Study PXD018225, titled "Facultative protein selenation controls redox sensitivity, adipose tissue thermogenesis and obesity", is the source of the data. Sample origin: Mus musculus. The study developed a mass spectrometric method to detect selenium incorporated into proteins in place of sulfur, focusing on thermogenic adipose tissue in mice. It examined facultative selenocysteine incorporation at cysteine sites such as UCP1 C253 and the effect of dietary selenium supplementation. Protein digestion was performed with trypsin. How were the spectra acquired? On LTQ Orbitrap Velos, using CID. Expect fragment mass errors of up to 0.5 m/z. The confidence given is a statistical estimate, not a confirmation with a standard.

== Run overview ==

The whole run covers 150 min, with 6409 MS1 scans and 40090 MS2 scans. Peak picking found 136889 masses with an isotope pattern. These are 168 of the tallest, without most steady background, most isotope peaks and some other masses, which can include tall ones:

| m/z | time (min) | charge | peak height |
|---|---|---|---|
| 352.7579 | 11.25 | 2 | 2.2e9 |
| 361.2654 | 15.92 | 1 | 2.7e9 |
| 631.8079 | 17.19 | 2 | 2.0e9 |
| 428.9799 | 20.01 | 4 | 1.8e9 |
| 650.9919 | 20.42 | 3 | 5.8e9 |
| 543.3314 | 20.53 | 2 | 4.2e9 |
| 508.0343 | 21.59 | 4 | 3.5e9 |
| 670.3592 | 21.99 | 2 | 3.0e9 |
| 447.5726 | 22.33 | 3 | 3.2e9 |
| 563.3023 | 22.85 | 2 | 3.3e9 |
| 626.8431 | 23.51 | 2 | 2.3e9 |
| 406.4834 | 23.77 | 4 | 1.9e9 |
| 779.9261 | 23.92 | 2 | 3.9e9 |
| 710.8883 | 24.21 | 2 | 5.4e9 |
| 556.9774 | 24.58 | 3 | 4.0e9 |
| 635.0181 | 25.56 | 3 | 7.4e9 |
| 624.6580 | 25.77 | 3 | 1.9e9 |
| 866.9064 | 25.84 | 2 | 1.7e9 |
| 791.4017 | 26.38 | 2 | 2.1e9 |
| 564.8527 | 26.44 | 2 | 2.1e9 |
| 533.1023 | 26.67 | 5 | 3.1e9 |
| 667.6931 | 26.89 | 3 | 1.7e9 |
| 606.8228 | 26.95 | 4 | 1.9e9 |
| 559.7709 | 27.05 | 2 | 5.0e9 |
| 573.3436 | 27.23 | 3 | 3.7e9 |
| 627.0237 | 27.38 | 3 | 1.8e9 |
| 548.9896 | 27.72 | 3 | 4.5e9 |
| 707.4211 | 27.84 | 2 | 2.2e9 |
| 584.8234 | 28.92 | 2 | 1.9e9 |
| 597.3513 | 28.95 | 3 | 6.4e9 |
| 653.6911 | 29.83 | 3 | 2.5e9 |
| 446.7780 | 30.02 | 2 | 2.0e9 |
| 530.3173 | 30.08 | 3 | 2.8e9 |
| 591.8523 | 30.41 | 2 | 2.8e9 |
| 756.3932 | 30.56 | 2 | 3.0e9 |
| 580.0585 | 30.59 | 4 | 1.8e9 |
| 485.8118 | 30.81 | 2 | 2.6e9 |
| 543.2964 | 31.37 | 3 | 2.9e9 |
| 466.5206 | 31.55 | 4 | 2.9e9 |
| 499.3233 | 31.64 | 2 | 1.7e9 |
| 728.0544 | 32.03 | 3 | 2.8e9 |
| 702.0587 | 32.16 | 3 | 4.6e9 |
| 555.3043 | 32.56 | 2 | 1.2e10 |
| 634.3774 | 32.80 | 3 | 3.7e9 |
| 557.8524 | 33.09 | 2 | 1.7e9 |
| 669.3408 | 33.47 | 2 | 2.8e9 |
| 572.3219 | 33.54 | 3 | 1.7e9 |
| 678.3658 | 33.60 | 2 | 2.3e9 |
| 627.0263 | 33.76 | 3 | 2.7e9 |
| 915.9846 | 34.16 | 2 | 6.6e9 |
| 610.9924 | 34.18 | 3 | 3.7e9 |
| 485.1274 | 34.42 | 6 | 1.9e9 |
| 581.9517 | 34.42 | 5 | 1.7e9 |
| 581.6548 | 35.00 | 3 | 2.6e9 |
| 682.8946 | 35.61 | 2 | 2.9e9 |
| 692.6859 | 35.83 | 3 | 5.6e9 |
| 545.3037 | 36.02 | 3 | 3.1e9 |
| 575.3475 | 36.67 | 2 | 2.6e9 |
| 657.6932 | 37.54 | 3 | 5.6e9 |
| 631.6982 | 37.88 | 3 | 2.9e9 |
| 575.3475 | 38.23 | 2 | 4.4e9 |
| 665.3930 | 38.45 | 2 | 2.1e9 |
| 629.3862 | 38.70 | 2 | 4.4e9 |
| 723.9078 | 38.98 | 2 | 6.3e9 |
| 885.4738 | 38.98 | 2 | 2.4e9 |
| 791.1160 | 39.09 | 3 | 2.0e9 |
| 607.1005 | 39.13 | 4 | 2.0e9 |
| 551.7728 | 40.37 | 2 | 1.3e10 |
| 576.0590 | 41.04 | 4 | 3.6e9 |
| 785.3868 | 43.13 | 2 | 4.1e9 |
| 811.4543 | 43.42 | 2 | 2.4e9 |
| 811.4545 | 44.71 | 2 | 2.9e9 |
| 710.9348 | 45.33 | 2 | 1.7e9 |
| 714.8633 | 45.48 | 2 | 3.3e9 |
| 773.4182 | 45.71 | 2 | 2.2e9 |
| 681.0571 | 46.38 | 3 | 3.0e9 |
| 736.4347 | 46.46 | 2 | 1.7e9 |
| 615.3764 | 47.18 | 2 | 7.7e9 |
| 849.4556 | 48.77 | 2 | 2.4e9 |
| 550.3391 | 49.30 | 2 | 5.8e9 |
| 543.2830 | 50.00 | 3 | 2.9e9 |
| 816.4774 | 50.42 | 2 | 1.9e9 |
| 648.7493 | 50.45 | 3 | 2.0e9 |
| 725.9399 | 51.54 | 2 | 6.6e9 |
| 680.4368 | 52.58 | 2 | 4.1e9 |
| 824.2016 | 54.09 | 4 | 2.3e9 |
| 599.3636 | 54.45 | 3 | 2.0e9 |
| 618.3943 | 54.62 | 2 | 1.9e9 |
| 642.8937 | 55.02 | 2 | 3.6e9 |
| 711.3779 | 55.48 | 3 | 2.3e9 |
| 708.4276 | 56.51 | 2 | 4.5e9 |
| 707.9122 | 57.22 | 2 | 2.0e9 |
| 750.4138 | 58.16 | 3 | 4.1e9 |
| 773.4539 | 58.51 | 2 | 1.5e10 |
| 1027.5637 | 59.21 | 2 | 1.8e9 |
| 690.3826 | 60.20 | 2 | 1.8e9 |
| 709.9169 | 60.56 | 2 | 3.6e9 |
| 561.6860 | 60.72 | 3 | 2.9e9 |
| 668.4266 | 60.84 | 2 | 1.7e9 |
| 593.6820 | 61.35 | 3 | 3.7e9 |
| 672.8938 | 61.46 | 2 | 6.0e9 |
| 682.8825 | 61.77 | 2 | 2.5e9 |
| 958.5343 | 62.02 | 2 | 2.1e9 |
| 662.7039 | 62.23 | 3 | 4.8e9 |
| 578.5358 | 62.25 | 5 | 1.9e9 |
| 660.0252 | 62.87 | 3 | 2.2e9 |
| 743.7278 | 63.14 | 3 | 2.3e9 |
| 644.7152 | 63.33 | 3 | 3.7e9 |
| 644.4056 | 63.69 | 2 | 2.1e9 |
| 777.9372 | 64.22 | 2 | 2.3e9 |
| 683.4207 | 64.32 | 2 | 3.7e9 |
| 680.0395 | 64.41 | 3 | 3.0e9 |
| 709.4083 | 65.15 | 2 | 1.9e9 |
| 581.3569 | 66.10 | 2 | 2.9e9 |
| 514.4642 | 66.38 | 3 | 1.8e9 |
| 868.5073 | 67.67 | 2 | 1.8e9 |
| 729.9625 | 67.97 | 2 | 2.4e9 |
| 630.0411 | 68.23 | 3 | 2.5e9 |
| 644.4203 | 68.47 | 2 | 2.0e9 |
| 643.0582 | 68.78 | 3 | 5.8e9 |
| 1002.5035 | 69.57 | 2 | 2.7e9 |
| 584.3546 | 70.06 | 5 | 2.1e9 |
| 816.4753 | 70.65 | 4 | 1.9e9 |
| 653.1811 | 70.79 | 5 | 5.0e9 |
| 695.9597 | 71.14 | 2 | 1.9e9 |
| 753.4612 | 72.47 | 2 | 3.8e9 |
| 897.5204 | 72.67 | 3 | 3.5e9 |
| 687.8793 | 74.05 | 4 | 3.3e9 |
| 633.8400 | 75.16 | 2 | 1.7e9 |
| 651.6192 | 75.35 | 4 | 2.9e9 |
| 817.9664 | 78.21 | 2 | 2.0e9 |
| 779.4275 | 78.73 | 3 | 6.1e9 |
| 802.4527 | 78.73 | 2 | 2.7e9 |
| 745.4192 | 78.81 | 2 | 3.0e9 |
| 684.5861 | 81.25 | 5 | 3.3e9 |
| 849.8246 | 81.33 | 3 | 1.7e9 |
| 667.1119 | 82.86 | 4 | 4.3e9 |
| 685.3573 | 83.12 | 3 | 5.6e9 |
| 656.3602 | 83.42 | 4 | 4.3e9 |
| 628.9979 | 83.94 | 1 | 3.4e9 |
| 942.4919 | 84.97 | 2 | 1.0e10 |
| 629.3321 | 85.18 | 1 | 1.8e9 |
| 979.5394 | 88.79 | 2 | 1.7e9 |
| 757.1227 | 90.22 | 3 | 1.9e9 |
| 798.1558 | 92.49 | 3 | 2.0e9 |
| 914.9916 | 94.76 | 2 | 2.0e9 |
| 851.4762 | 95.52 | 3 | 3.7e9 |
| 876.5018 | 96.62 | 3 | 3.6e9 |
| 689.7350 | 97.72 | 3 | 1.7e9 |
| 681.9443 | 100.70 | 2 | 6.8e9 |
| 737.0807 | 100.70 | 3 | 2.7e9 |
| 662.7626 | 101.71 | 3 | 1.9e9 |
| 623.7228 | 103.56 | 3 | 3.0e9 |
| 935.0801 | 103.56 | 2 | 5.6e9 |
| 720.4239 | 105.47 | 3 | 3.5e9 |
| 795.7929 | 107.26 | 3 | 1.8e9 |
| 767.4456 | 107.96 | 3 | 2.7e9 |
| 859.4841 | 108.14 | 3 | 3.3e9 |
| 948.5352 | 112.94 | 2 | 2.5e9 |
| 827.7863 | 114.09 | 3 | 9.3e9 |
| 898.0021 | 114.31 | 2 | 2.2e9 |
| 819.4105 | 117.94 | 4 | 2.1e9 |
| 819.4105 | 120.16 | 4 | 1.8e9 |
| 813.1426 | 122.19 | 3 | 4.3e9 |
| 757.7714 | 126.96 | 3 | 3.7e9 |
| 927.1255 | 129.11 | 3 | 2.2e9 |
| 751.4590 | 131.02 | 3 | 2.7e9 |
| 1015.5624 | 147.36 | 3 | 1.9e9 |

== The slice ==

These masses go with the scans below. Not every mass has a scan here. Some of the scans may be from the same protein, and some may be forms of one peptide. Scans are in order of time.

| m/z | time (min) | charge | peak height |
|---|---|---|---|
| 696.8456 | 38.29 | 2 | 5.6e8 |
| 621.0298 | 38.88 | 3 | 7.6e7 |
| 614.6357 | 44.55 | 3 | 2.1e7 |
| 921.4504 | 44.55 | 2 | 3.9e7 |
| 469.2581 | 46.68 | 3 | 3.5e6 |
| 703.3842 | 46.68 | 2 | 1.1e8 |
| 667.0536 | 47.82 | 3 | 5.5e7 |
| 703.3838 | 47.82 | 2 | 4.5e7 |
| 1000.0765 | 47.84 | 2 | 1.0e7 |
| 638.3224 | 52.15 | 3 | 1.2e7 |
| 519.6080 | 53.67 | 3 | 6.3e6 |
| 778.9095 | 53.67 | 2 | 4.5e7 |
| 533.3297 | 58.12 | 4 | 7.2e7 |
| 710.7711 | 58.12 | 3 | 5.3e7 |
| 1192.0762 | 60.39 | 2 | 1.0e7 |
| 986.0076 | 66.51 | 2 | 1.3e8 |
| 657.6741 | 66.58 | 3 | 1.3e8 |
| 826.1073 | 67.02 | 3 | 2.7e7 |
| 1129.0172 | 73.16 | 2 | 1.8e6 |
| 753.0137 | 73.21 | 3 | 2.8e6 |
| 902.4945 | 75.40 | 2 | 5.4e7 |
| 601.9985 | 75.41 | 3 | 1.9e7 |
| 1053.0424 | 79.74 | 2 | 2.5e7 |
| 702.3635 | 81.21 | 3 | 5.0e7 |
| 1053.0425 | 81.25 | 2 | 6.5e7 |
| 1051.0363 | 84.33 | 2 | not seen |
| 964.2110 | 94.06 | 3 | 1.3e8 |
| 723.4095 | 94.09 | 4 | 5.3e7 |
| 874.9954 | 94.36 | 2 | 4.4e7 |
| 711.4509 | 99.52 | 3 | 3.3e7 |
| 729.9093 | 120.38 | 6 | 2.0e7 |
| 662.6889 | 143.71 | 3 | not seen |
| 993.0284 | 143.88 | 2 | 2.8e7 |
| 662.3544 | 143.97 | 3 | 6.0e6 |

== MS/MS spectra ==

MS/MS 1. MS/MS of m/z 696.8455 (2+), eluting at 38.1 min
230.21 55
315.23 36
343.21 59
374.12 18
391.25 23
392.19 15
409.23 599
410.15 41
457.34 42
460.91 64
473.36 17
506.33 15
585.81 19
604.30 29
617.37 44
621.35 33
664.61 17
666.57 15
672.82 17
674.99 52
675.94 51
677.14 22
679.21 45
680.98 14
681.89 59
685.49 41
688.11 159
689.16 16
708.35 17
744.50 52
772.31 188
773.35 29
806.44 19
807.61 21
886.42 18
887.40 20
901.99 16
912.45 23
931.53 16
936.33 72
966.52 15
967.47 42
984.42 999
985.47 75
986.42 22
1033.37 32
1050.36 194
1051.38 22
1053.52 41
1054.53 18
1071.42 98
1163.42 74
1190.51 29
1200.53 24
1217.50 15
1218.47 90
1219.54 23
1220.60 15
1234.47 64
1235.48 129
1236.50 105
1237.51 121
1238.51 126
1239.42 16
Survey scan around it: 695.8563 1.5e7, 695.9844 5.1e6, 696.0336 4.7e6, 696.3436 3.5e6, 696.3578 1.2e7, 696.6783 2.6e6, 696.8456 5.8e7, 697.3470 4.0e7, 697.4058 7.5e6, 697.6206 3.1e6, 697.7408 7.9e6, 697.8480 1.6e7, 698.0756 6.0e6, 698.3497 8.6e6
Assignment: (tmt)-LNC(nem)SPDSFR
Estimated confidence: 99%
Protein: SEC24 homolog B, COPII coat complex component (Sec24b, Q80ZX0)
Annotated peaks: 315.23 = a1, 343.21 = b1, 391.25 = y3-H2O, 409.23 = y3, 410.15 = y3 isotope, 457.34 = b2, 604.30 = y5-NH3, 621.35 = y5, 688.11 = parent-H2O(2+), 772.31 = b4, 773.35 = b4 isotope, 936.33 = y7, 967.47 = b6-NH3, 984.42 = b6, 985.47 = b6 isotope, 1033.37 = y8-NH3, 1050.36 = y8, 1051.38 = y8 isotope, 1053.52 = b7-H2O, 1054.53 = b7-H2O isotope, 1071.42 = b7, 1190.51 = a8, 1200.53 = b8-H2O, 1218.47 = b8, 1219.54 = b8 isotope

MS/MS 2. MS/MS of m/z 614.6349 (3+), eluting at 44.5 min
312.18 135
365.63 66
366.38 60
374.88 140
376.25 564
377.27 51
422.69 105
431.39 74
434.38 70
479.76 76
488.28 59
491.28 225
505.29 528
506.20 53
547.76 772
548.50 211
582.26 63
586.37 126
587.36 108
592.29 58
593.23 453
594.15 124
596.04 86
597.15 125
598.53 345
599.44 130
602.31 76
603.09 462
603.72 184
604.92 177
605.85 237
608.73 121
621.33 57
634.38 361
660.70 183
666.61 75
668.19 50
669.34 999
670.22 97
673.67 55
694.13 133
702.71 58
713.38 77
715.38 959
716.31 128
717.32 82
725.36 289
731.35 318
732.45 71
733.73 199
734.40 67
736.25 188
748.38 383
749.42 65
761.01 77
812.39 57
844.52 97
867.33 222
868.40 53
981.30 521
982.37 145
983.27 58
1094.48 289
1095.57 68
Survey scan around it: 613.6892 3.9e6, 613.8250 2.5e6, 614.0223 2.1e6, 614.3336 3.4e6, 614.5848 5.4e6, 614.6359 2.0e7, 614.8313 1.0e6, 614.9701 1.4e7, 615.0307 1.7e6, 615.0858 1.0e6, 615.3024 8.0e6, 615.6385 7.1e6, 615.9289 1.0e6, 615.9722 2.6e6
Assignment: (tmt)-MMEDMNLNEEK(tmt)
Estimated confidence: 99%
Protein: Protein diaphanous homolog 2 (Diaph2, O70566)
Annotated peaks: 374.88 = y4(2+), 376.25 = y1, 377.27 = y1 isotope, 431.39 = y5(2+), 434.38 = b5(2+), 491.28 = b6(2+), 505.29 = y2, 506.20 = y2 isotope, 547.76 = b7(2+), 593.23 = a3, 602.31 = y8-H2O(2+), 608.73 = parent-H2O(3+), 621.33 = b3, 634.38 = y3, 669.34 = b9(2+), 731.35 = y4-NH3, 732.45 = y4-NH3 isotope, 733.73 = b10(2+), 736.25 = b4, 748.38 = y4, 749.42 = y4 isotope, 867.33 = b5, 868.40 = b5 isotope, 981.30 = b6, 982.37 = b6 isotope, 1094.48 = b7, 1095.57 = b7 isotope

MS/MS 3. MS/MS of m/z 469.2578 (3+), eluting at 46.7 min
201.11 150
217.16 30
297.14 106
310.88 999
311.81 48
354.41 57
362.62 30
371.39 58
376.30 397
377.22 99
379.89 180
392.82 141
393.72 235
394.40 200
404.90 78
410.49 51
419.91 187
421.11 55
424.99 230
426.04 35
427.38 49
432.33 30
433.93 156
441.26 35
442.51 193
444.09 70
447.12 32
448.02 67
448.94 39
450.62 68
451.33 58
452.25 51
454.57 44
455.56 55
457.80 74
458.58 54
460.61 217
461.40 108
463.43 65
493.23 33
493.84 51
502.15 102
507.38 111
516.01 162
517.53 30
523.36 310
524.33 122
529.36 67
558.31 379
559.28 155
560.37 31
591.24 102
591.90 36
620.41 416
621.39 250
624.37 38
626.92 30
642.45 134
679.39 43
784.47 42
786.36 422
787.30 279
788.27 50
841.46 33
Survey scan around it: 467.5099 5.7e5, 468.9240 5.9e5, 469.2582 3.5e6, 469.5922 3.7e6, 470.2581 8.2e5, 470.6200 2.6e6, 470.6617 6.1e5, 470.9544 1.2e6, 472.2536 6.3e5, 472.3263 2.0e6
Assignment: (tmt)-DVNC(nem)PFK(tmt)
Estimated confidence: 95%
Protein: RNA transcription, translation and transport factor protein (RTRAF, Q9CQE8)
Annotated peaks: 310.88 = y3(2+), 376.30 = y1, 377.22 = y1 isotope, 393.72 = b4(2+), 424.99 = y4(2+), 442.51 = b5(2+), 516.01 = b6(2+), 523.36 = y2, 524.33 = y2 isotope, 558.31 = b3, 559.28 = b3 isotope, 620.41 = y3, 786.36 = b4, 787.30 = b4 isotope

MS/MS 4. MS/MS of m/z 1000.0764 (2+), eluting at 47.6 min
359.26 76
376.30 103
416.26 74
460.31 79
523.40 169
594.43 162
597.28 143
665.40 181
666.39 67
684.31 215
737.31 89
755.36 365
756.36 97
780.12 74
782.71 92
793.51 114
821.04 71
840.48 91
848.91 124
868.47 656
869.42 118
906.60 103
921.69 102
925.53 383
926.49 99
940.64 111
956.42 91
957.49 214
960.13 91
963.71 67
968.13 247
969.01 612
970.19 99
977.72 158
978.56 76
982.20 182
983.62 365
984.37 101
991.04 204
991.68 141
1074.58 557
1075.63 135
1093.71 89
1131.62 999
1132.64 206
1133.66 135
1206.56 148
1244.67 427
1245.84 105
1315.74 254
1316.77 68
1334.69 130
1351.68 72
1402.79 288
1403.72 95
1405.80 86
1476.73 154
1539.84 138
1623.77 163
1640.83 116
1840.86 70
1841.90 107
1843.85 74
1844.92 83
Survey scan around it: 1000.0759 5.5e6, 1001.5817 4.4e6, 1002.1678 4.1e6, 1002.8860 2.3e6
Assignment: (tmt)-ETHSALGPALQAAFK(tmt)
Estimated confidence: 99%
Protein: SEC24 homolog B, COPII coat complex component (Sec24b, Q80ZX0)
Annotated peaks: 376.30 = y1, 460.31 = b2, 523.40 = y2, 594.43 = y3, 597.28 = b3, 665.40 = y4, 684.31 = b4, 737.31 = b5-H2O, 755.36 = b5, 756.36 = b5 isotope, 793.51 = y5, 821.04 = y14(2+), 840.48 = a6, 868.47 = b6, 869.42 = b6 isotope, 906.60 = y6, 925.53 = b7, 926.49 = b7 isotope, 991.04 = parent-H2O(2+), 1074.58 = y8, 1075.63 = y8 isotope, 1131.62 = y9, 1132.64 = y9 isotope, 1206.56 = b10, 1244.67 = y10, 1245.84 = y10 isotope, 1315.74 = y11, 1334.69 = b11, 1402.79 = y12, 1403.72 = y12 isotope, 1405.80 = b12, 1476.73 = b13, 1539.84 = y13, 1623.77 = b14, 1640.83 = y14

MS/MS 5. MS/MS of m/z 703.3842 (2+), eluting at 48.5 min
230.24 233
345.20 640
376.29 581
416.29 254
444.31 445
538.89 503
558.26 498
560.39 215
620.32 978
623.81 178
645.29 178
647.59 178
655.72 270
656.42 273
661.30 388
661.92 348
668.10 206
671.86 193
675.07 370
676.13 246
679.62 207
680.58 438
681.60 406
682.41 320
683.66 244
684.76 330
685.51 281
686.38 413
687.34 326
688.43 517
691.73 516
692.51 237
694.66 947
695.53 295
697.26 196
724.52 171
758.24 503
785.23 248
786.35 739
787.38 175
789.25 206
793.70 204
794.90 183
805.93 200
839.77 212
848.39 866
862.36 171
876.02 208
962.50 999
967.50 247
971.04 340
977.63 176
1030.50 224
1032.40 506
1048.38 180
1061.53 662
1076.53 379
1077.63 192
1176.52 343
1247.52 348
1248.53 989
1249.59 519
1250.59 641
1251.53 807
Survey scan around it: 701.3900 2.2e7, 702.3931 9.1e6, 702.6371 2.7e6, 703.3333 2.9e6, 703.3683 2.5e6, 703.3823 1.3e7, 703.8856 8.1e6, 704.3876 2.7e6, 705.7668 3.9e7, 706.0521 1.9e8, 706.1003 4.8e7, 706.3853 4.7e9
The same neutral mass as scan 3, in a different charge state, but 2 min later. The peaks in common include that scan's b3, b4, y1 and y3.
Assignment: (tmt)-DVNC(nem)PFK(tmt)
Estimated confidence: 95%
Protein: RNA transcription, translation and transport factor protein (RTRAF, Q9CQE8)
Annotated peaks: 345.20 = b1, 376.29 = y1, 416.29 = a2, 444.31 = b2, 558.26 = b3, 620.32 = y3, 694.66 = parent-H2O(2+), 786.35 = b4, 787.38 = b4 isotope, 848.39 = y4, 962.50 = y5, 1030.50 = b6, 1061.53 = y6

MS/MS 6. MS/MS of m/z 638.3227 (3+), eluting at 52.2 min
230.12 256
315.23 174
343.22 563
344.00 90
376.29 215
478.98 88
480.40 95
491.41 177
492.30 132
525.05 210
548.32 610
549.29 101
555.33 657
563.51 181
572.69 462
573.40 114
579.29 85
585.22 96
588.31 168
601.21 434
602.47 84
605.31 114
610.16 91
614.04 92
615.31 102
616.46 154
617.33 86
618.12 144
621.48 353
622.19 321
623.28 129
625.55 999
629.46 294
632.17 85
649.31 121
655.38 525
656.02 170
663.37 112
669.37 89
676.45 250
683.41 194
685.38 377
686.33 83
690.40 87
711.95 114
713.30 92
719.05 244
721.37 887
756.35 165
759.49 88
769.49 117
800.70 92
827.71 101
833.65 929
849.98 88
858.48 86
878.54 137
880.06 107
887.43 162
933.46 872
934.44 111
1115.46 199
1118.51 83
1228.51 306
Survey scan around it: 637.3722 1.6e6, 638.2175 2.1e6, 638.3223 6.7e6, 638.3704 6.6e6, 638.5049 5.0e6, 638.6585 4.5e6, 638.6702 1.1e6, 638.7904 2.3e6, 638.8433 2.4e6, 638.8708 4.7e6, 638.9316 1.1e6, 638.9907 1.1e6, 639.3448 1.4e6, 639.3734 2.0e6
Assignment: (tmt)-DGWPAMC(nem)IHGDK(tmt)
Estimated confidence: 99%
Protein: Probable ATP-dependent RNA helicase DDX17 (Ddx17, Q501J6)
Annotated peaks: 376.29 = y1, 491.41 = y2, 548.32 = y3, 549.29 = y3 isotope, 579.29 = y7(2+), 588.31 = b3, 663.37 = y9(2+), 683.41 = b9(2+), 685.38 = y4 or b4, 711.95 = b10(2+), 756.35 = b5 or y10(2+), 769.49 = b11(2+), 887.43 = b6, 1115.46 = b7, 1228.51 = y8 or b8

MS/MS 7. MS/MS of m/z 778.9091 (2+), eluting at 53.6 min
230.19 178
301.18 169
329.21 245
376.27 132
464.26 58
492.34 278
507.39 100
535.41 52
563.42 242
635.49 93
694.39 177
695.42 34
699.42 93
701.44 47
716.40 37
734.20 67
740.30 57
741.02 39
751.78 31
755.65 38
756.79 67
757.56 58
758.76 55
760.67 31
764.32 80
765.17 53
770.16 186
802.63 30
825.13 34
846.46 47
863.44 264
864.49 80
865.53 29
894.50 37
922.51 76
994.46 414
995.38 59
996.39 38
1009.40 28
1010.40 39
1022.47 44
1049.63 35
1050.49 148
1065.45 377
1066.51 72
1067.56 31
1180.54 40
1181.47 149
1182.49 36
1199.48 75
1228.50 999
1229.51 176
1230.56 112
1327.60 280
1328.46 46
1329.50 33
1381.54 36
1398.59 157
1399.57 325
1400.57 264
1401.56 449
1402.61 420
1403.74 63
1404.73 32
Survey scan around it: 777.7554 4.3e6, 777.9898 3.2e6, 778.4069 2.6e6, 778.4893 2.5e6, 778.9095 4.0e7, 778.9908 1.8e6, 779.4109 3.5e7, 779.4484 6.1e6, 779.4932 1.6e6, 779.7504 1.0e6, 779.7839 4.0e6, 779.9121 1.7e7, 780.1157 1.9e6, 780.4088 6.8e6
Assignment: (tmt)-VYAMC(nem)QMK(tmt)
Estimated confidence: 99%
Protein: SEC24 homolog B, COPII coat complex component (Sec24b, Q80ZX0)
Annotated peaks: 301.18 = a1, 329.21 = b1, 376.27 = y1, 464.26 = a2, 492.34 = b2, 507.39 = y2, 535.41 = a3, 563.42 = b3, 635.49 = y3, 694.39 = b4, 695.42 = b4 isotope, 770.16 = parent-H2O(2+), 846.46 = y4-NH3, 863.44 = y4, 864.49 = y4 isotope, 894.50 = a5, 922.51 = b5, 994.46 = y5, 995.38 = y5 isotope, 1022.47 = a6, 1050.49 = b6, 1065.45 = y6, 1066.51 = y6 isotope, 1181.47 = b7, 1182.49 = b7 isotope, 1228.50 = y7, 1229.51 = y7 isotope

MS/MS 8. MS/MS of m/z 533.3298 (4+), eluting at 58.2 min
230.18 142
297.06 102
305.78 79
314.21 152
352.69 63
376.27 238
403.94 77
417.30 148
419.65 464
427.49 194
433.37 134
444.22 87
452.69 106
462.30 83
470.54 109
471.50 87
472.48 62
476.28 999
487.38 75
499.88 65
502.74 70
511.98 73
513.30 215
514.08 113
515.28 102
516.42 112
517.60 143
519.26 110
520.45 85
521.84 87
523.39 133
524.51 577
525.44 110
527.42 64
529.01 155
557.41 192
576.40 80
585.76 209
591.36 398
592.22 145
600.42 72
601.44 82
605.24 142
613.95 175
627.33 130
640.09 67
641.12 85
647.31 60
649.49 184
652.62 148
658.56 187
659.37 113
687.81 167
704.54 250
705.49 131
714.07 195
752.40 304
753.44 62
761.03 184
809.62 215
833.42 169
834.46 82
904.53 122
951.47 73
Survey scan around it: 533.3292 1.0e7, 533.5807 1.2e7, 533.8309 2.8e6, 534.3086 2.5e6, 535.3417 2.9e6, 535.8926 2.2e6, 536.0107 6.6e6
Assignment: (tmt)-TLFLEALK(tmt)ENHK(tmt)
Estimated confidence: 99%
Protein: Protein diaphanous homolog 2 (Diaph2, O70566)
Annotated peaks: 314.21 = y3(2+), 352.69 = b4(2+), 376.27 = y1, 452.69 = b6(2+), 476.28 = y8(3+), 513.30 = y2, 529.01 = parent-H2O(4+), 591.36 = b3, 592.22 = b3 isotope, 613.95 = y6(2+), 627.33 = y3, 649.49 = y7(2+), 704.54 = b4, 705.49 = b4 isotope, 714.07 = y8(2+), 752.40 = b9(2+), 809.62 = b10(2+), 833.42 = b5, 834.46 = b5 isotope, 904.53 = b6

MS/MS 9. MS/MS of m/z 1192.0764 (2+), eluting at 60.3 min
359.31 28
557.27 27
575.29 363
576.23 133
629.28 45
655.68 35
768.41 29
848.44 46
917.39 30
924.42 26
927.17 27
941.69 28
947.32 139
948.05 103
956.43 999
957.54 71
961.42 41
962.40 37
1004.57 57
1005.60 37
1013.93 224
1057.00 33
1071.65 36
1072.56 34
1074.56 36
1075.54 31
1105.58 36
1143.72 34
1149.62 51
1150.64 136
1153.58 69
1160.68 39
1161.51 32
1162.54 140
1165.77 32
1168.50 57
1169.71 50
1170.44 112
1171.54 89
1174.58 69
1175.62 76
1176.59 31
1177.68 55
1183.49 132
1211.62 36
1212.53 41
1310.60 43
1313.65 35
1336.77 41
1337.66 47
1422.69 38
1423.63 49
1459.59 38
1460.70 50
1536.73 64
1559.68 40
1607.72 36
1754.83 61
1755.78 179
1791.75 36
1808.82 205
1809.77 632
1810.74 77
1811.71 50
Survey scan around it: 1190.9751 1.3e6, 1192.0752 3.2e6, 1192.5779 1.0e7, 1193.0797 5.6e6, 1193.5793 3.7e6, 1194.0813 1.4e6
Assignment: C(nem)EDRPVVFTHLLASDSESPR
Estimated confidence: 99%
Protein: UPF0598 protein C8orf82 homolog (Q8VE95)
Annotated peaks: 359.31 = y3, 557.27 = y5-H2O, 575.29 = y5, 576.23 = y5 isotope, 629.28 = b4, 848.44 = y8, 924.42 = b7, 947.32 = y17-H2O(2+) or y17-NH3(2+), 956.43 = y17(2+), 961.42 = y9, 1013.93 = y18(2+), 1071.65 = b8, 1074.56 = y10, 1211.62 = y11, 1422.69 = b11, 1459.59 = y13, 1754.83 = y16, 1791.75 = b15-NH3, 1808.82 = b15

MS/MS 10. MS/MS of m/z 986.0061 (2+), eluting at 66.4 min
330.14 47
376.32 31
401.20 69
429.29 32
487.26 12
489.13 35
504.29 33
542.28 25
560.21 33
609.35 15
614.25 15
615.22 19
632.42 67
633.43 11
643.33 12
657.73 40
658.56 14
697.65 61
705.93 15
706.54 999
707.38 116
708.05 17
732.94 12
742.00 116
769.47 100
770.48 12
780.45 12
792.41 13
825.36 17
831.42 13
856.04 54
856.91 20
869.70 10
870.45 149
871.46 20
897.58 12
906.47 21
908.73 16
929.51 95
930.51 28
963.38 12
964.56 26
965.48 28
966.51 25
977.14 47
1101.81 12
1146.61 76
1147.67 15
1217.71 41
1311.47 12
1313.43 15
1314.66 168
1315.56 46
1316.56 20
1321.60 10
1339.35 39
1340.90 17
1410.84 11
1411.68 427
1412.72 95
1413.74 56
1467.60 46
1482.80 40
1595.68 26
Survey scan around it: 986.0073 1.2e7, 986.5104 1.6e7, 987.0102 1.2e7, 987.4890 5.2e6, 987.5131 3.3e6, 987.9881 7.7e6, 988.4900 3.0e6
Assignment: (ac)-AFC(nem)APPAYLTHQQK(tmt)
Estimated confidence: 99%
Protein: NADH dehydrogenase [ubiquinone] 1 beta subcomplex subunit 9 (Ndufb9, Q9CQJ8)
Annotated peaks: 376.32 = y1, 489.13 = b3, 504.29 = y2, 542.28 = b4-H2O, 560.21 = b4, 632.42 = y3, 633.43 = y3 isotope, 657.73 = y9(2+), 706.54 = y10(2+), 742.00 = y11(2+), 769.47 = y4, 770.48 = y4 isotope, 825.36 = b7, 856.04 = y12(2+), 870.45 = y5, 871.46 = y5 isotope, 929.51 = y13(2+), 965.48 = y6-H2O, 977.14 = parent-H2O(2+), 1146.61 = y7, 1147.67 = y7 isotope, 1217.71 = y8, 1314.66 = y9, 1315.56 = y9 isotope, 1321.60 = b11-H2O, 1411.68 = y10, 1412.72 = y10 isotope, 1467.60 = b12, 1482.80 = y11, 1595.68 = b13

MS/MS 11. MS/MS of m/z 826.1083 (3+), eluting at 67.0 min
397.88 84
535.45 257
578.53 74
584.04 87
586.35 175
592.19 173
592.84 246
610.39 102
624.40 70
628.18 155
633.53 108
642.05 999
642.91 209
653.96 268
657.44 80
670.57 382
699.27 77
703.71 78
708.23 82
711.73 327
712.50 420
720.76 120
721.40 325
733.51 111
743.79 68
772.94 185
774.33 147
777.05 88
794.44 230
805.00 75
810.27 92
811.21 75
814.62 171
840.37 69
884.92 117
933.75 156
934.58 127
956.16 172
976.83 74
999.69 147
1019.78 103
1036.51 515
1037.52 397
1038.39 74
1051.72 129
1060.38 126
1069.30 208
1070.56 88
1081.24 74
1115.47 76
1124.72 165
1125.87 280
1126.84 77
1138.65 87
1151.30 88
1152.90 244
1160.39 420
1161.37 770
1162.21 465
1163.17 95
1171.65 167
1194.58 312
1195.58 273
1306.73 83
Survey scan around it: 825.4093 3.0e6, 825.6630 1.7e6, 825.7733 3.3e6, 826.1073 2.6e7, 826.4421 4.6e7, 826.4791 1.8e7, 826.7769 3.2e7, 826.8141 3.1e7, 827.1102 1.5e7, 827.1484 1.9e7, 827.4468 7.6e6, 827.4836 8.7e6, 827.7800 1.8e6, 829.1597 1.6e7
Assignment: (tmt)-ELANHFQNVGTPVMVGGGVLAH
Estimated confidence: 99%
Protein: Ufm1-specific protease 2 (Ufsp2, Q99K23)
Annotated peaks: 397.88 = b5(2+), 535.45 = b7(2+), 592.19 = y7-H2O or b8(2+), 610.39 = y7, 642.05 = b9(2+), 657.44 = b4, 670.57 = b10(2+), 720.76 = b11(2+), 794.44 = b5, 840.37 = y9, 884.92 = b14(2+), 1019.78 = b18(2+), 1036.51 = y11, 1037.52 = y11 isotope, 1069.30 = b19(2+) or b7, 1125.87 = b20(2+), 1161.37 = b21(2+), 1194.58 = y13, 1195.58 = y13 isotope

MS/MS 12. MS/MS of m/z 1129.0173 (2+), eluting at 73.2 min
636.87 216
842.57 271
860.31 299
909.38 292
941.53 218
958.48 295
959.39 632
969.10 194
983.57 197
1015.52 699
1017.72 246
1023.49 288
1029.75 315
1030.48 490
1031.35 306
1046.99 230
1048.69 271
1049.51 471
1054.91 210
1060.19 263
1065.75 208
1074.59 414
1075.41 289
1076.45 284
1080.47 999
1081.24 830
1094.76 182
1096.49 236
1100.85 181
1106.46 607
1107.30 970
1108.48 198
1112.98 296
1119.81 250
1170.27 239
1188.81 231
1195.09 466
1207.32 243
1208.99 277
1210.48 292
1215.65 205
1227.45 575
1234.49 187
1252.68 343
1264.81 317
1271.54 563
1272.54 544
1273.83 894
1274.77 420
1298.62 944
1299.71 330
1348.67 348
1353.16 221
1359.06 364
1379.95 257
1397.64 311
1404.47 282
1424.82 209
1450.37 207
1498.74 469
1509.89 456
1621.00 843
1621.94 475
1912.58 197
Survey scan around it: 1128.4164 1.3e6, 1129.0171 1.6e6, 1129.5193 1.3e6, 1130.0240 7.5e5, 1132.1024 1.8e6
Assignment: (tmt)-DC(nem)WTVAFGNAYNQEER
Estimated confidence: 99%
Protein: Dynein axonemal assembly factor 10 (Dnaaf10, Q8BGF3)
Annotated peaks: 860.31 = b4, 909.38 = y7, 941.53 = b5-H2O, 959.39 = b5, 1023.49 = y8, 1030.48 = b6, 1031.35 = b6 isotope, 1080.47 = y9, 1119.81 = parent-H2O(2+), 1210.48 = y10-NH3, 1227.45 = y10, 1234.49 = b8, 1298.62 = y11, 1299.71 = y11 isotope, 1348.67 = b9, 1397.64 = y12, 1498.74 = y13

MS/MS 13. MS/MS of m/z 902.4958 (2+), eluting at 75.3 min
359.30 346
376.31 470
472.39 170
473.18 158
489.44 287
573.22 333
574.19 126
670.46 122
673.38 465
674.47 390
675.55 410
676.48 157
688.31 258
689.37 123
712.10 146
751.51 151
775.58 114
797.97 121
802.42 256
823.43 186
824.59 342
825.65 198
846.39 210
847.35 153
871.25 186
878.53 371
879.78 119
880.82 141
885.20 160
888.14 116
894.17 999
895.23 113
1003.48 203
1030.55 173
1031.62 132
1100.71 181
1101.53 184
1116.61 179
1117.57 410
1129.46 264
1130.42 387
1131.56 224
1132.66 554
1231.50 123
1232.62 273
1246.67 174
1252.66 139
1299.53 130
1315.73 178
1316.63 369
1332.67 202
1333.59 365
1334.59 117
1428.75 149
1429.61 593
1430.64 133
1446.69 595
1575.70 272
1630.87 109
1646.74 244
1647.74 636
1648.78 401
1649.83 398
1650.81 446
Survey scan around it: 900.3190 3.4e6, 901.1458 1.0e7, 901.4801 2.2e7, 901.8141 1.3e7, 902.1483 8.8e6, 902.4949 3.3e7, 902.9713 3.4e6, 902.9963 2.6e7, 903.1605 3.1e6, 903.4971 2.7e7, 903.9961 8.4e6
Assignment: (tmt)-ELSENC(nem)VWLK(tmt)
Estimated confidence: 99%
Protein: Protein diaphanous homolog 2 (Diaph2, O70566)
Annotated peaks: 359.30 = b1, 376.31 = y1, 472.39 = b2, 489.44 = y2, 670.46 = b4-H2O, 675.55 = y3, 676.48 = y3 isotope, 688.31 = b4, 689.37 = b4 isotope, 802.42 = b5, 1030.55 = b6, 1031.62 = b6 isotope, 1116.61 = y6, 1129.46 = b7, 1315.73 = b8, 1332.67 = y8, 1428.75 = b9

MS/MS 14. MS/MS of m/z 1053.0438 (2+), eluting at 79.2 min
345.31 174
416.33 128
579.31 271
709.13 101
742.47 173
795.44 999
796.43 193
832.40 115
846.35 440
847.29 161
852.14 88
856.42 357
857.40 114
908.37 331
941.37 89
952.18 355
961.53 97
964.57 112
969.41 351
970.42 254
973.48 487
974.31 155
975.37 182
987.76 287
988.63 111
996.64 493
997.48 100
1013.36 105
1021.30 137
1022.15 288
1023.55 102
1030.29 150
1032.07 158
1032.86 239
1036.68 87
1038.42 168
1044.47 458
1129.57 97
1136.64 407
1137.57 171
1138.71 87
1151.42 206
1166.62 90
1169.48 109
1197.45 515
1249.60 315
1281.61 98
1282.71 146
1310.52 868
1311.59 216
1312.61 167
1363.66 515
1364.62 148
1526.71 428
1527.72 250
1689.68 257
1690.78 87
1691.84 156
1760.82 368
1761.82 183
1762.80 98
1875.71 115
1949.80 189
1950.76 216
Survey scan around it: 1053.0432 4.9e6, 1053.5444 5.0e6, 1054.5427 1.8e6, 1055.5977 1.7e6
Assignment: (tmt)-DAYYNLC(nem)LPQRPNAL
Estimated confidence: 99%
Protein: Ufm1-specific protease 2 (Ufsp2, Q99K23)
Annotated peaks: 345.31 = b1, 416.33 = b2, 579.31 = b3, 742.47 = b4, 795.44 = y7, 796.43 = y7 isotope, 846.35 = b11(2+), 856.42 = b5, 857.40 = b5 isotope, 908.37 = y8, 941.37 = a6, 952.18 = b13(2+), 969.41 = b6, 970.42 = b6 isotope, 1136.64 = y9, 1137.57 = y9 isotope, 1169.48 = a7, 1197.45 = b7, 1249.60 = y10, 1310.52 = b8, 1311.59 = b8 isotope, 1363.66 = y11, 1364.62 = y11 isotope, 1526.71 = y12, 1527.72 = y12 isotope, 1689.68 = y13, 1690.78 = y13 isotope, 1691.84 = b11, 1760.82 = y14, 1761.82 = y14 isotope

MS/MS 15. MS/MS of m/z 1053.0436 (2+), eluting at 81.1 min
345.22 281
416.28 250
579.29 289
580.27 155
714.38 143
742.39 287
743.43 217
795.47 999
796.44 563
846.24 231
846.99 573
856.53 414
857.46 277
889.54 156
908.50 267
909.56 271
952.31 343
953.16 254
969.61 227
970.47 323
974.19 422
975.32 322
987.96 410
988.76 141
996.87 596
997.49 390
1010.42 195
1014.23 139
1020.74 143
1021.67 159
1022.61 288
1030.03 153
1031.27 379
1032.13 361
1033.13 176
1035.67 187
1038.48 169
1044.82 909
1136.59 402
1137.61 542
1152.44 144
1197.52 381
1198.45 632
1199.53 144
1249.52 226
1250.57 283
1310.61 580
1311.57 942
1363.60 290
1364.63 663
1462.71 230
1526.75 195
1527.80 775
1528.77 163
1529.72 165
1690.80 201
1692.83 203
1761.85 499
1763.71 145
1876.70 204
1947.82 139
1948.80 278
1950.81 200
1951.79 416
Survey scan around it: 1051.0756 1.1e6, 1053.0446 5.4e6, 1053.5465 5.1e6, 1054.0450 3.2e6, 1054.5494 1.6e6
Same precursor as scan 14, but 2 min later. Recurring here: scan 14's b7, b8, y7, y8, y9, y10, y11 and y12.
Assignment: (tmt)-DAYYNLC(nem)LPQRPNAL
Estimated confidence: 99%
Protein: Ufm1-specific protease 2 (Ufsp2, Q99K23)
Annotated peaks: 345.22 = b1, 416.28 = b2, 579.29 = b3, 714.38 = a4, 742.39 = b4, 795.47 = y7, 796.44 = y7 isotope, 856.53 = b5, 857.46 = b5 isotope, 908.50 = y8, 969.61 = b6, 1136.59 = y9, 1197.52 = b7, 1249.52 = y10, 1310.61 = b8, 1363.60 = y11, 1526.75 = y12

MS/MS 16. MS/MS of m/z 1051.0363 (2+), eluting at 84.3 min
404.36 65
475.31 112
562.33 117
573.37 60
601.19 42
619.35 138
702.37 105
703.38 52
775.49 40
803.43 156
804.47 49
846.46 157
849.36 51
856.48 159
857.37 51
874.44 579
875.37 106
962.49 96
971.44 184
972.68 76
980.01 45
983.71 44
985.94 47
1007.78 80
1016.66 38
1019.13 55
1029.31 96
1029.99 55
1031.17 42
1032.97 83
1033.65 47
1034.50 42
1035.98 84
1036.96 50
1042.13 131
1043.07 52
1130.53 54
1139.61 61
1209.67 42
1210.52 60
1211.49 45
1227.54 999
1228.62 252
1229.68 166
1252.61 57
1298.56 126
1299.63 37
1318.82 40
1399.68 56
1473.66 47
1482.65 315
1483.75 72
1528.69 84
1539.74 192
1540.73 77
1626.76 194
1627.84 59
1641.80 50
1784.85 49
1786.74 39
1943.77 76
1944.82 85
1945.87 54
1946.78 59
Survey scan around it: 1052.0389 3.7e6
Assignment: (tmt)-SSASGPSAPPALFELC(nem)GR
Estimated confidence: 99%
Protein: Leucine-rich repeat-containing protein 41 (Lrrc41, Q8K1C9)
Annotated peaks: 404.36 = b2, 475.31 = b3, 562.33 = b4, 573.37 = y4, 601.19 = b5-H2O, 619.35 = b5, 702.37 = y5, 703.38 = y5 isotope, 775.49 = a7, 803.43 = b7, 804.47 = b7 isotope, 846.46 = a8, 849.36 = y6, 856.48 = b8-H2O, 874.44 = b8, 875.37 = b8 isotope, 962.49 = y7, 971.44 = b9, 1033.65 = y8, 1042.13 = parent-H2O(2+), 1130.53 = y9, 1139.61 = b11, 1209.67 = y10-H2O, 1210.52 = y10-NH3, 1211.49 = y10-NH3 isotope, 1227.54 = y10, 1228.62 = y10 isotope, 1252.61 = b12, 1298.56 = y11, 1299.63 = y11 isotope, 1399.68 = b13, 1482.65 = y13, 1483.75 = y13 isotope, 1528.69 = b14, 1539.74 = y14, 1540.73 = y14 isotope, 1626.76 = y15, 1627.84 = y15 isotope, 1641.80 = b15, 1784.85 = y17

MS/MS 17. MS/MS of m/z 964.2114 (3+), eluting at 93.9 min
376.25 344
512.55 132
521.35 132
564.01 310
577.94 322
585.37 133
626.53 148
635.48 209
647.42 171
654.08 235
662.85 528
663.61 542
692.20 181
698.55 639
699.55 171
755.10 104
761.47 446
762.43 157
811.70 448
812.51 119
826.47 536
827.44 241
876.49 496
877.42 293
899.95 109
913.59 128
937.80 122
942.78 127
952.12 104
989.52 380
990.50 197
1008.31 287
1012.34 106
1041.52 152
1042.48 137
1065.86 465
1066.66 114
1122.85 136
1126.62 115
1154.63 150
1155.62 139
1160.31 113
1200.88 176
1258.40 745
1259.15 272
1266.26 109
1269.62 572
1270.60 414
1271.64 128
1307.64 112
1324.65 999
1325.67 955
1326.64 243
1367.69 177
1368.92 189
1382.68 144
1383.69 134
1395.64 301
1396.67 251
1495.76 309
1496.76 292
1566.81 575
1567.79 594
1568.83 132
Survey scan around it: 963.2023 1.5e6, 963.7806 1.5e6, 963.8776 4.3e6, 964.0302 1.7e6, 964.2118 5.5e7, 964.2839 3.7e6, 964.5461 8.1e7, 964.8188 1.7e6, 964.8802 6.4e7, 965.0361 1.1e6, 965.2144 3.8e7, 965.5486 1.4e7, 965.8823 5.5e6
Assignment: (tmt)-IQNLQSQIDLLAPTHLDNGVDK(tmt)
Estimated confidence: 99%
Protein: Angiopoietin-related protein 4 (Angptl4, Q9Z1P8)
Annotated peaks: 376.25 = y1, 564.01 = y8(2+), 585.37 = b3, 635.48 = b9(2+), 647.42 = y4, 662.85 = y10(2+), 698.55 = y11(2+) or b4, 755.10 = y12(2+), 761.47 = y5, 762.43 = y5 isotope, 811.70 = y13(2+), 826.47 = b5, 827.44 = b5 isotope, 876.49 = y6, 877.42 = y6 isotope, 913.59 = b6, 942.78 = b15-H2O(2+), 989.52 = y7, 990.50 = y7 isotope, 1008.31 = b16(2+), 1041.52 = b7, 1065.86 = b17(2+), 1122.85 = b18(2+), 1126.62 = y8, 1154.63 = b8, 1200.88 = b20(2+), 1258.40 = b21(2+), 1269.62 = b9, 1270.60 = b9 isotope, 1307.64 = y10-NH3, 1324.65 = y10, 1325.67 = y10 isotope, 1382.68 = b10, 1383.69 = b10 isotope, 1395.64 = y11, 1396.67 = y11 isotope, 1495.76 = b11, 1496.76 = b11 isotope, 1566.81 = b12, 1567.79 = b12 isotope

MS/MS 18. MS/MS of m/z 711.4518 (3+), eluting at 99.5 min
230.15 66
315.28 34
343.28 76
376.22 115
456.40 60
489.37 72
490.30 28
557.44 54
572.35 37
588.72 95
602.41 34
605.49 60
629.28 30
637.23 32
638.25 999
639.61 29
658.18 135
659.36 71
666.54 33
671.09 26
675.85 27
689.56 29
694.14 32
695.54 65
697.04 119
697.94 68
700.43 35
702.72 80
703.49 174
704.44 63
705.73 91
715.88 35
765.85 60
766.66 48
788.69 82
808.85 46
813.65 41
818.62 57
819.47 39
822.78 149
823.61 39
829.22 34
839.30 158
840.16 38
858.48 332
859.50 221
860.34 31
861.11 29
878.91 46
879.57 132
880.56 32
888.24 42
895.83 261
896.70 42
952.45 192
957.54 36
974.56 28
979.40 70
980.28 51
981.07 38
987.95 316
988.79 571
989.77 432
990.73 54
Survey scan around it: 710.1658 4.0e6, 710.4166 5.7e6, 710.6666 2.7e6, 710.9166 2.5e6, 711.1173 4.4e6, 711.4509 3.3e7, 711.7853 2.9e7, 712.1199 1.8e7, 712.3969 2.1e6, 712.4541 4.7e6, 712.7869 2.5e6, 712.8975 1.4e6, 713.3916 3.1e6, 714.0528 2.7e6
Assignment: (tmt)-LLTWDVK(tmt)DTLIK(tmt)
Estimated confidence: 99%
Protein: Haloacid dehalogenase-like hydrolase domain-containing protein 3 (Hdhd3, Q9CYW4)
Annotated peaks: 315.28 = a1, 343.28 = b1, 376.22 = y1, 456.40 = b2, 489.37 = y2, 490.30 = y2 isotope, 557.44 = b3, 588.72 = y6(2+), 602.41 = y3, 638.25 = y7(2+), 658.18 = b7(2+), 695.54 = y8(2+), 703.49 = y4, 704.44 = y4 isotope, 705.73 = parent-H2O(3+), 788.69 = y9(2+), 818.62 = y5, 822.78 = b10(2+), 839.30 = y10(2+), 858.48 = b5, 859.50 = b5 isotope, 895.83 = y11(2+), 957.54 = b6

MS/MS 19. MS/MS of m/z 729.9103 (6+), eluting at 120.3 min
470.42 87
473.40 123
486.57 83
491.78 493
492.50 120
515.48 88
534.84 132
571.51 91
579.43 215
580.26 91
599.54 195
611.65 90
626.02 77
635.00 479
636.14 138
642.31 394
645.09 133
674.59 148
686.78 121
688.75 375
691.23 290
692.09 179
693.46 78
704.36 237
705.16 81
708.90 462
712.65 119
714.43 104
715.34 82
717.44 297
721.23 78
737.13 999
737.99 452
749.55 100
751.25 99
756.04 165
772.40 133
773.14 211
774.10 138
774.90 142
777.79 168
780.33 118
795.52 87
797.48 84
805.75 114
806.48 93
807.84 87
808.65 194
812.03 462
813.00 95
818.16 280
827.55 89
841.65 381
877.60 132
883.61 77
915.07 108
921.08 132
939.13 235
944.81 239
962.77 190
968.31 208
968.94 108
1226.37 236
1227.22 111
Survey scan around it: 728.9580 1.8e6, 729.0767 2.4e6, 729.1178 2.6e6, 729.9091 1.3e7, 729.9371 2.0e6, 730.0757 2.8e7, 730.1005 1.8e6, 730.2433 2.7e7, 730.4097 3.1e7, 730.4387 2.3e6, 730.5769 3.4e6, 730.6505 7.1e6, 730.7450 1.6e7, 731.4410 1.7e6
Assignment: (tmt)-VLEPEAAEEALENGPK(tmt)DSLPVIAAPSMWTRPQIK(tmt)
Estimated confidence: 90%
Protein: Golgi resident protein GCP60 (Acbd3, Q8BMP6)
Annotated peaks: 571.51 = b3, 635.00 = b10(2+), 645.09 = y8(2+), 688.75 = y9(2+), 708.90 = y17(3+), 714.43 = y4, 737.13 = y10(2+), 797.48 = b5, 841.65 = b14(2+), 962.77 = y15(2+), 1226.37 = b19(2+)

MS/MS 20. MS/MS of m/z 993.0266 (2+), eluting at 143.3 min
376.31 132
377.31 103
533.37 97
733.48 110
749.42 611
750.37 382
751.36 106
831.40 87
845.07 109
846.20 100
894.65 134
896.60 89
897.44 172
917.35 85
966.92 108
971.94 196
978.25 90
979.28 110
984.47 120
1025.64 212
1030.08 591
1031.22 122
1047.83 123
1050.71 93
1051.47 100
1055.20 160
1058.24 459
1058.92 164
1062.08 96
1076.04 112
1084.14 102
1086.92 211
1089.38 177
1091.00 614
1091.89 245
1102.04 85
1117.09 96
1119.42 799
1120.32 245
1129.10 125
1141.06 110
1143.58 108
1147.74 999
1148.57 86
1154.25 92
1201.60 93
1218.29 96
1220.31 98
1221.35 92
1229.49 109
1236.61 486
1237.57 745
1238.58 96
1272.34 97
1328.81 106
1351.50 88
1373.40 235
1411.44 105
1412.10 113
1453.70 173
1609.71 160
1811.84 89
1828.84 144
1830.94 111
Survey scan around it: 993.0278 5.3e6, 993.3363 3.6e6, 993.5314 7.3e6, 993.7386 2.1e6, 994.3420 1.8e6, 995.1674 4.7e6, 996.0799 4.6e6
Assignment: (tmt)-FGVTDFPSC(nem)YLLLR
Estimated confidence: 90%
Protein: Sulfhydryl oxidase 1 (Qsox1, Q8BND5)
Annotated peaks: 533.37 = b3, 749.42 = b5, 750.37 = b5 isotope, 896.60 = b6, 1089.38 = y8, 1236.61 = y9, 1351.50 = y10, 1453.70 = b10-H2O

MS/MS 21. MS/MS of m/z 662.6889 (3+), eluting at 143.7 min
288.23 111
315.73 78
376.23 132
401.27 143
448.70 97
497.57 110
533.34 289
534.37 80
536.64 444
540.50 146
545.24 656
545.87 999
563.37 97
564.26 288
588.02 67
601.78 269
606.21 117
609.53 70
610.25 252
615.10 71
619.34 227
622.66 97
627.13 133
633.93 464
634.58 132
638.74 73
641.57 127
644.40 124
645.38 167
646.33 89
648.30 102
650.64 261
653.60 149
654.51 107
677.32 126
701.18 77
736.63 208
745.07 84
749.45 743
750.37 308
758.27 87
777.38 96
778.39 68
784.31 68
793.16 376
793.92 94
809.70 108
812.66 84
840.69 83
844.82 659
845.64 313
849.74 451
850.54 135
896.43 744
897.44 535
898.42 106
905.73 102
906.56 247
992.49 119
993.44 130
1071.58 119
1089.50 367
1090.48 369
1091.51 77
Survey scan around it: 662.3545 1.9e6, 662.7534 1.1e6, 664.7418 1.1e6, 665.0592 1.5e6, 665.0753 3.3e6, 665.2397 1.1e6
Assignment: (tmt)-FGVTDFPSC(nem)YLLLR via the M+1 peak
Estimated confidence: 99%
Protein: Sulfhydryl oxidase 1 (Qsox1, Q8BND5)
Annotated peaks: 288.23 = y2, 401.27 = y3, 497.57 = b7(2+), 533.34 = b3, 534.37 = b3 isotope, 545.24 = y8(2+), 677.32 = y5, 736.63 = b10(2+), 749.45 = b5, 750.37 = b5 isotope, 793.16 = b11(2+), 849.74 = b12(2+), 896.43 = b6, 897.44 = b6 isotope, 992.49 = y7, 993.44 = b7, 1071.58 = y8-H2O, 1089.50 = y8

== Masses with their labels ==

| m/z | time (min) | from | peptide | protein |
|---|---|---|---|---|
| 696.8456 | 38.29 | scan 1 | (tmt)-LNC(nem)SPDSFR | Sec24b |
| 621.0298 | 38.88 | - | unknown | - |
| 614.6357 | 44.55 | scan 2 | (tmt)-MMEDMNLNEEK(tmt) | Diaph2 |
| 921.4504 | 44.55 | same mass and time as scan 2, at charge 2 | (tmt)-MMEDMNLNEEK(tmt) | Diaph2 |
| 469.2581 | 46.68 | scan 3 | (tmt)-DVNC(nem)PFK(tmt) | RTRAF |
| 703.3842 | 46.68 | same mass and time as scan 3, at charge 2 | (tmt)-DVNC(nem)PFK(tmt) | RTRAF |
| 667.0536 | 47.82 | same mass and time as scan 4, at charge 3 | (tmt)-ETHSALGPALQAAFK(tmt) | Sec24b |
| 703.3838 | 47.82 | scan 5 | (tmt)-DVNC(nem)PFK(tmt) | RTRAF |
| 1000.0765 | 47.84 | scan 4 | (tmt)-ETHSALGPALQAAFK(tmt) | Sec24b |
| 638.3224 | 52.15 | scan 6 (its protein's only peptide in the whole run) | (tmt)-DGWPAMC(nem)IHGDK(tmt) | Ddx17 (rests on one peptide) |
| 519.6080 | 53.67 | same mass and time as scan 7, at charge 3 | (tmt)-VYAMC(nem)QMK(tmt) | Sec24b |
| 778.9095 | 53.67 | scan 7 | (tmt)-VYAMC(nem)QMK(tmt) | Sec24b |
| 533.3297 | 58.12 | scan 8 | (tmt)-TLFLEALK(tmt)ENHK(tmt) | Diaph2 |
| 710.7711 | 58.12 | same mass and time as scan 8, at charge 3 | (tmt)-TLFLEALK(tmt)ENHK(tmt) | Diaph2 |
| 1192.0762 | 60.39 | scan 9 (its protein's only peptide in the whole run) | C(nem)EDRPVVFTHLLASDSESPR | UPF0598 protein C8orf82 homolog (Q8VE95) (rests on one peptide) |
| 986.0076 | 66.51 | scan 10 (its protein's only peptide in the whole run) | (ac)-AFC(nem)APPAYLTHQQK(tmt) | Ndufb9 (rests on one peptide) |
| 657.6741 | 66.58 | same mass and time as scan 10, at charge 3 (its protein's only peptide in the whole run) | (ac)-AFC(nem)APPAYLTHQQK(tmt) | Ndufb9 (rests on one peptide) |
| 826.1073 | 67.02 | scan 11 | (tmt)-ELANHFQNVGTPVMVGGGVLAH | Ufsp2 |
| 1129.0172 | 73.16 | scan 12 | (tmt)-DC(nem)WTVAFGNAYNQEER | Dnaaf10 |
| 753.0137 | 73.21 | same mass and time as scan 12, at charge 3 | (tmt)-DC(nem)WTVAFGNAYNQEER | Dnaaf10 |
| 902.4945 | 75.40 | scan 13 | (tmt)-ELSENC(nem)VWLK(tmt) | Diaph2 |
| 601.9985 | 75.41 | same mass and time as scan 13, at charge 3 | (tmt)-ELSENC(nem)VWLK(tmt) | Diaph2 |
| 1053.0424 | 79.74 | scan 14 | (tmt)-DAYYNLC(nem)LPQRPNAL | Ufsp2 |
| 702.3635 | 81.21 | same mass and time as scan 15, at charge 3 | (tmt)-DAYYNLC(nem)LPQRPNAL | Ufsp2 |
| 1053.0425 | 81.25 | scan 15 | (tmt)-DAYYNLC(nem)LPQRPNAL | Ufsp2 |
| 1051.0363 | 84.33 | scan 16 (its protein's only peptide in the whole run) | (tmt)-SSASGPSAPPALFELC(nem)GR | Lrrc41 (rests on one peptide) |
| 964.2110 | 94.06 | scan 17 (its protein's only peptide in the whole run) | (tmt)-IQNLQSQIDLLAPTHLDNGVDK(tmt) | Angptl4 (rests on one peptide) |
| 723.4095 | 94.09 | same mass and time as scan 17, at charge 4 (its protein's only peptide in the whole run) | (tmt)-IQNLQSQIDLLAPTHLDNGVDK(tmt) | Angptl4 (rests on one peptide) |
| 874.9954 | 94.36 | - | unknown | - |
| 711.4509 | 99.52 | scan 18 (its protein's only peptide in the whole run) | (tmt)-LLTWDVK(tmt)DTLIK(tmt) | Hdhd3 (rests on one peptide) |
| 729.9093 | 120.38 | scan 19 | (tmt)-VLEPEAAEEALENGPK(tmt)DSLPVIAAPSMWTRPQIK(tmt) | Acbd3 |
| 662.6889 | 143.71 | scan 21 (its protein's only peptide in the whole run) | (tmt)-FGVTDFPSC(nem)YLLLR via the M+1 peak | Qsox1 (rests on one peptide) |
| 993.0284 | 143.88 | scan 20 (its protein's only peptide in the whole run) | (tmt)-FGVTDFPSC(nem)YLLLR | Qsox1 (rests on one peptide) |
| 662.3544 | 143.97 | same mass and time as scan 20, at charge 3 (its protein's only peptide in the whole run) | (tmt)-FGVTDFPSC(nem)YLLLR | Qsox1 (rests on one peptide) |

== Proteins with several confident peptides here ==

- Scans 1, 4 and 7: 3 peptides of SEC24 homolog B, COPII coat complex component (Sec24b, Q80ZX0). These scans cover residues 536-544, 768-782 and 1082-1089 of its 1251 residues.
- Scans 2, 8 and 13: 3 peptides of Protein diaphanous homolog 2 (Diaph2, O70566). These scans cover residues 105-115, 647-656 and 997-1008 of its 1098 residues.
- Scans 11, 14 and 15: 2 peptides of Ufm1-specific protease 2 (Ufsp2, Q99K23). These scans cover residues 377-398 and 447-461 of its 461 residues.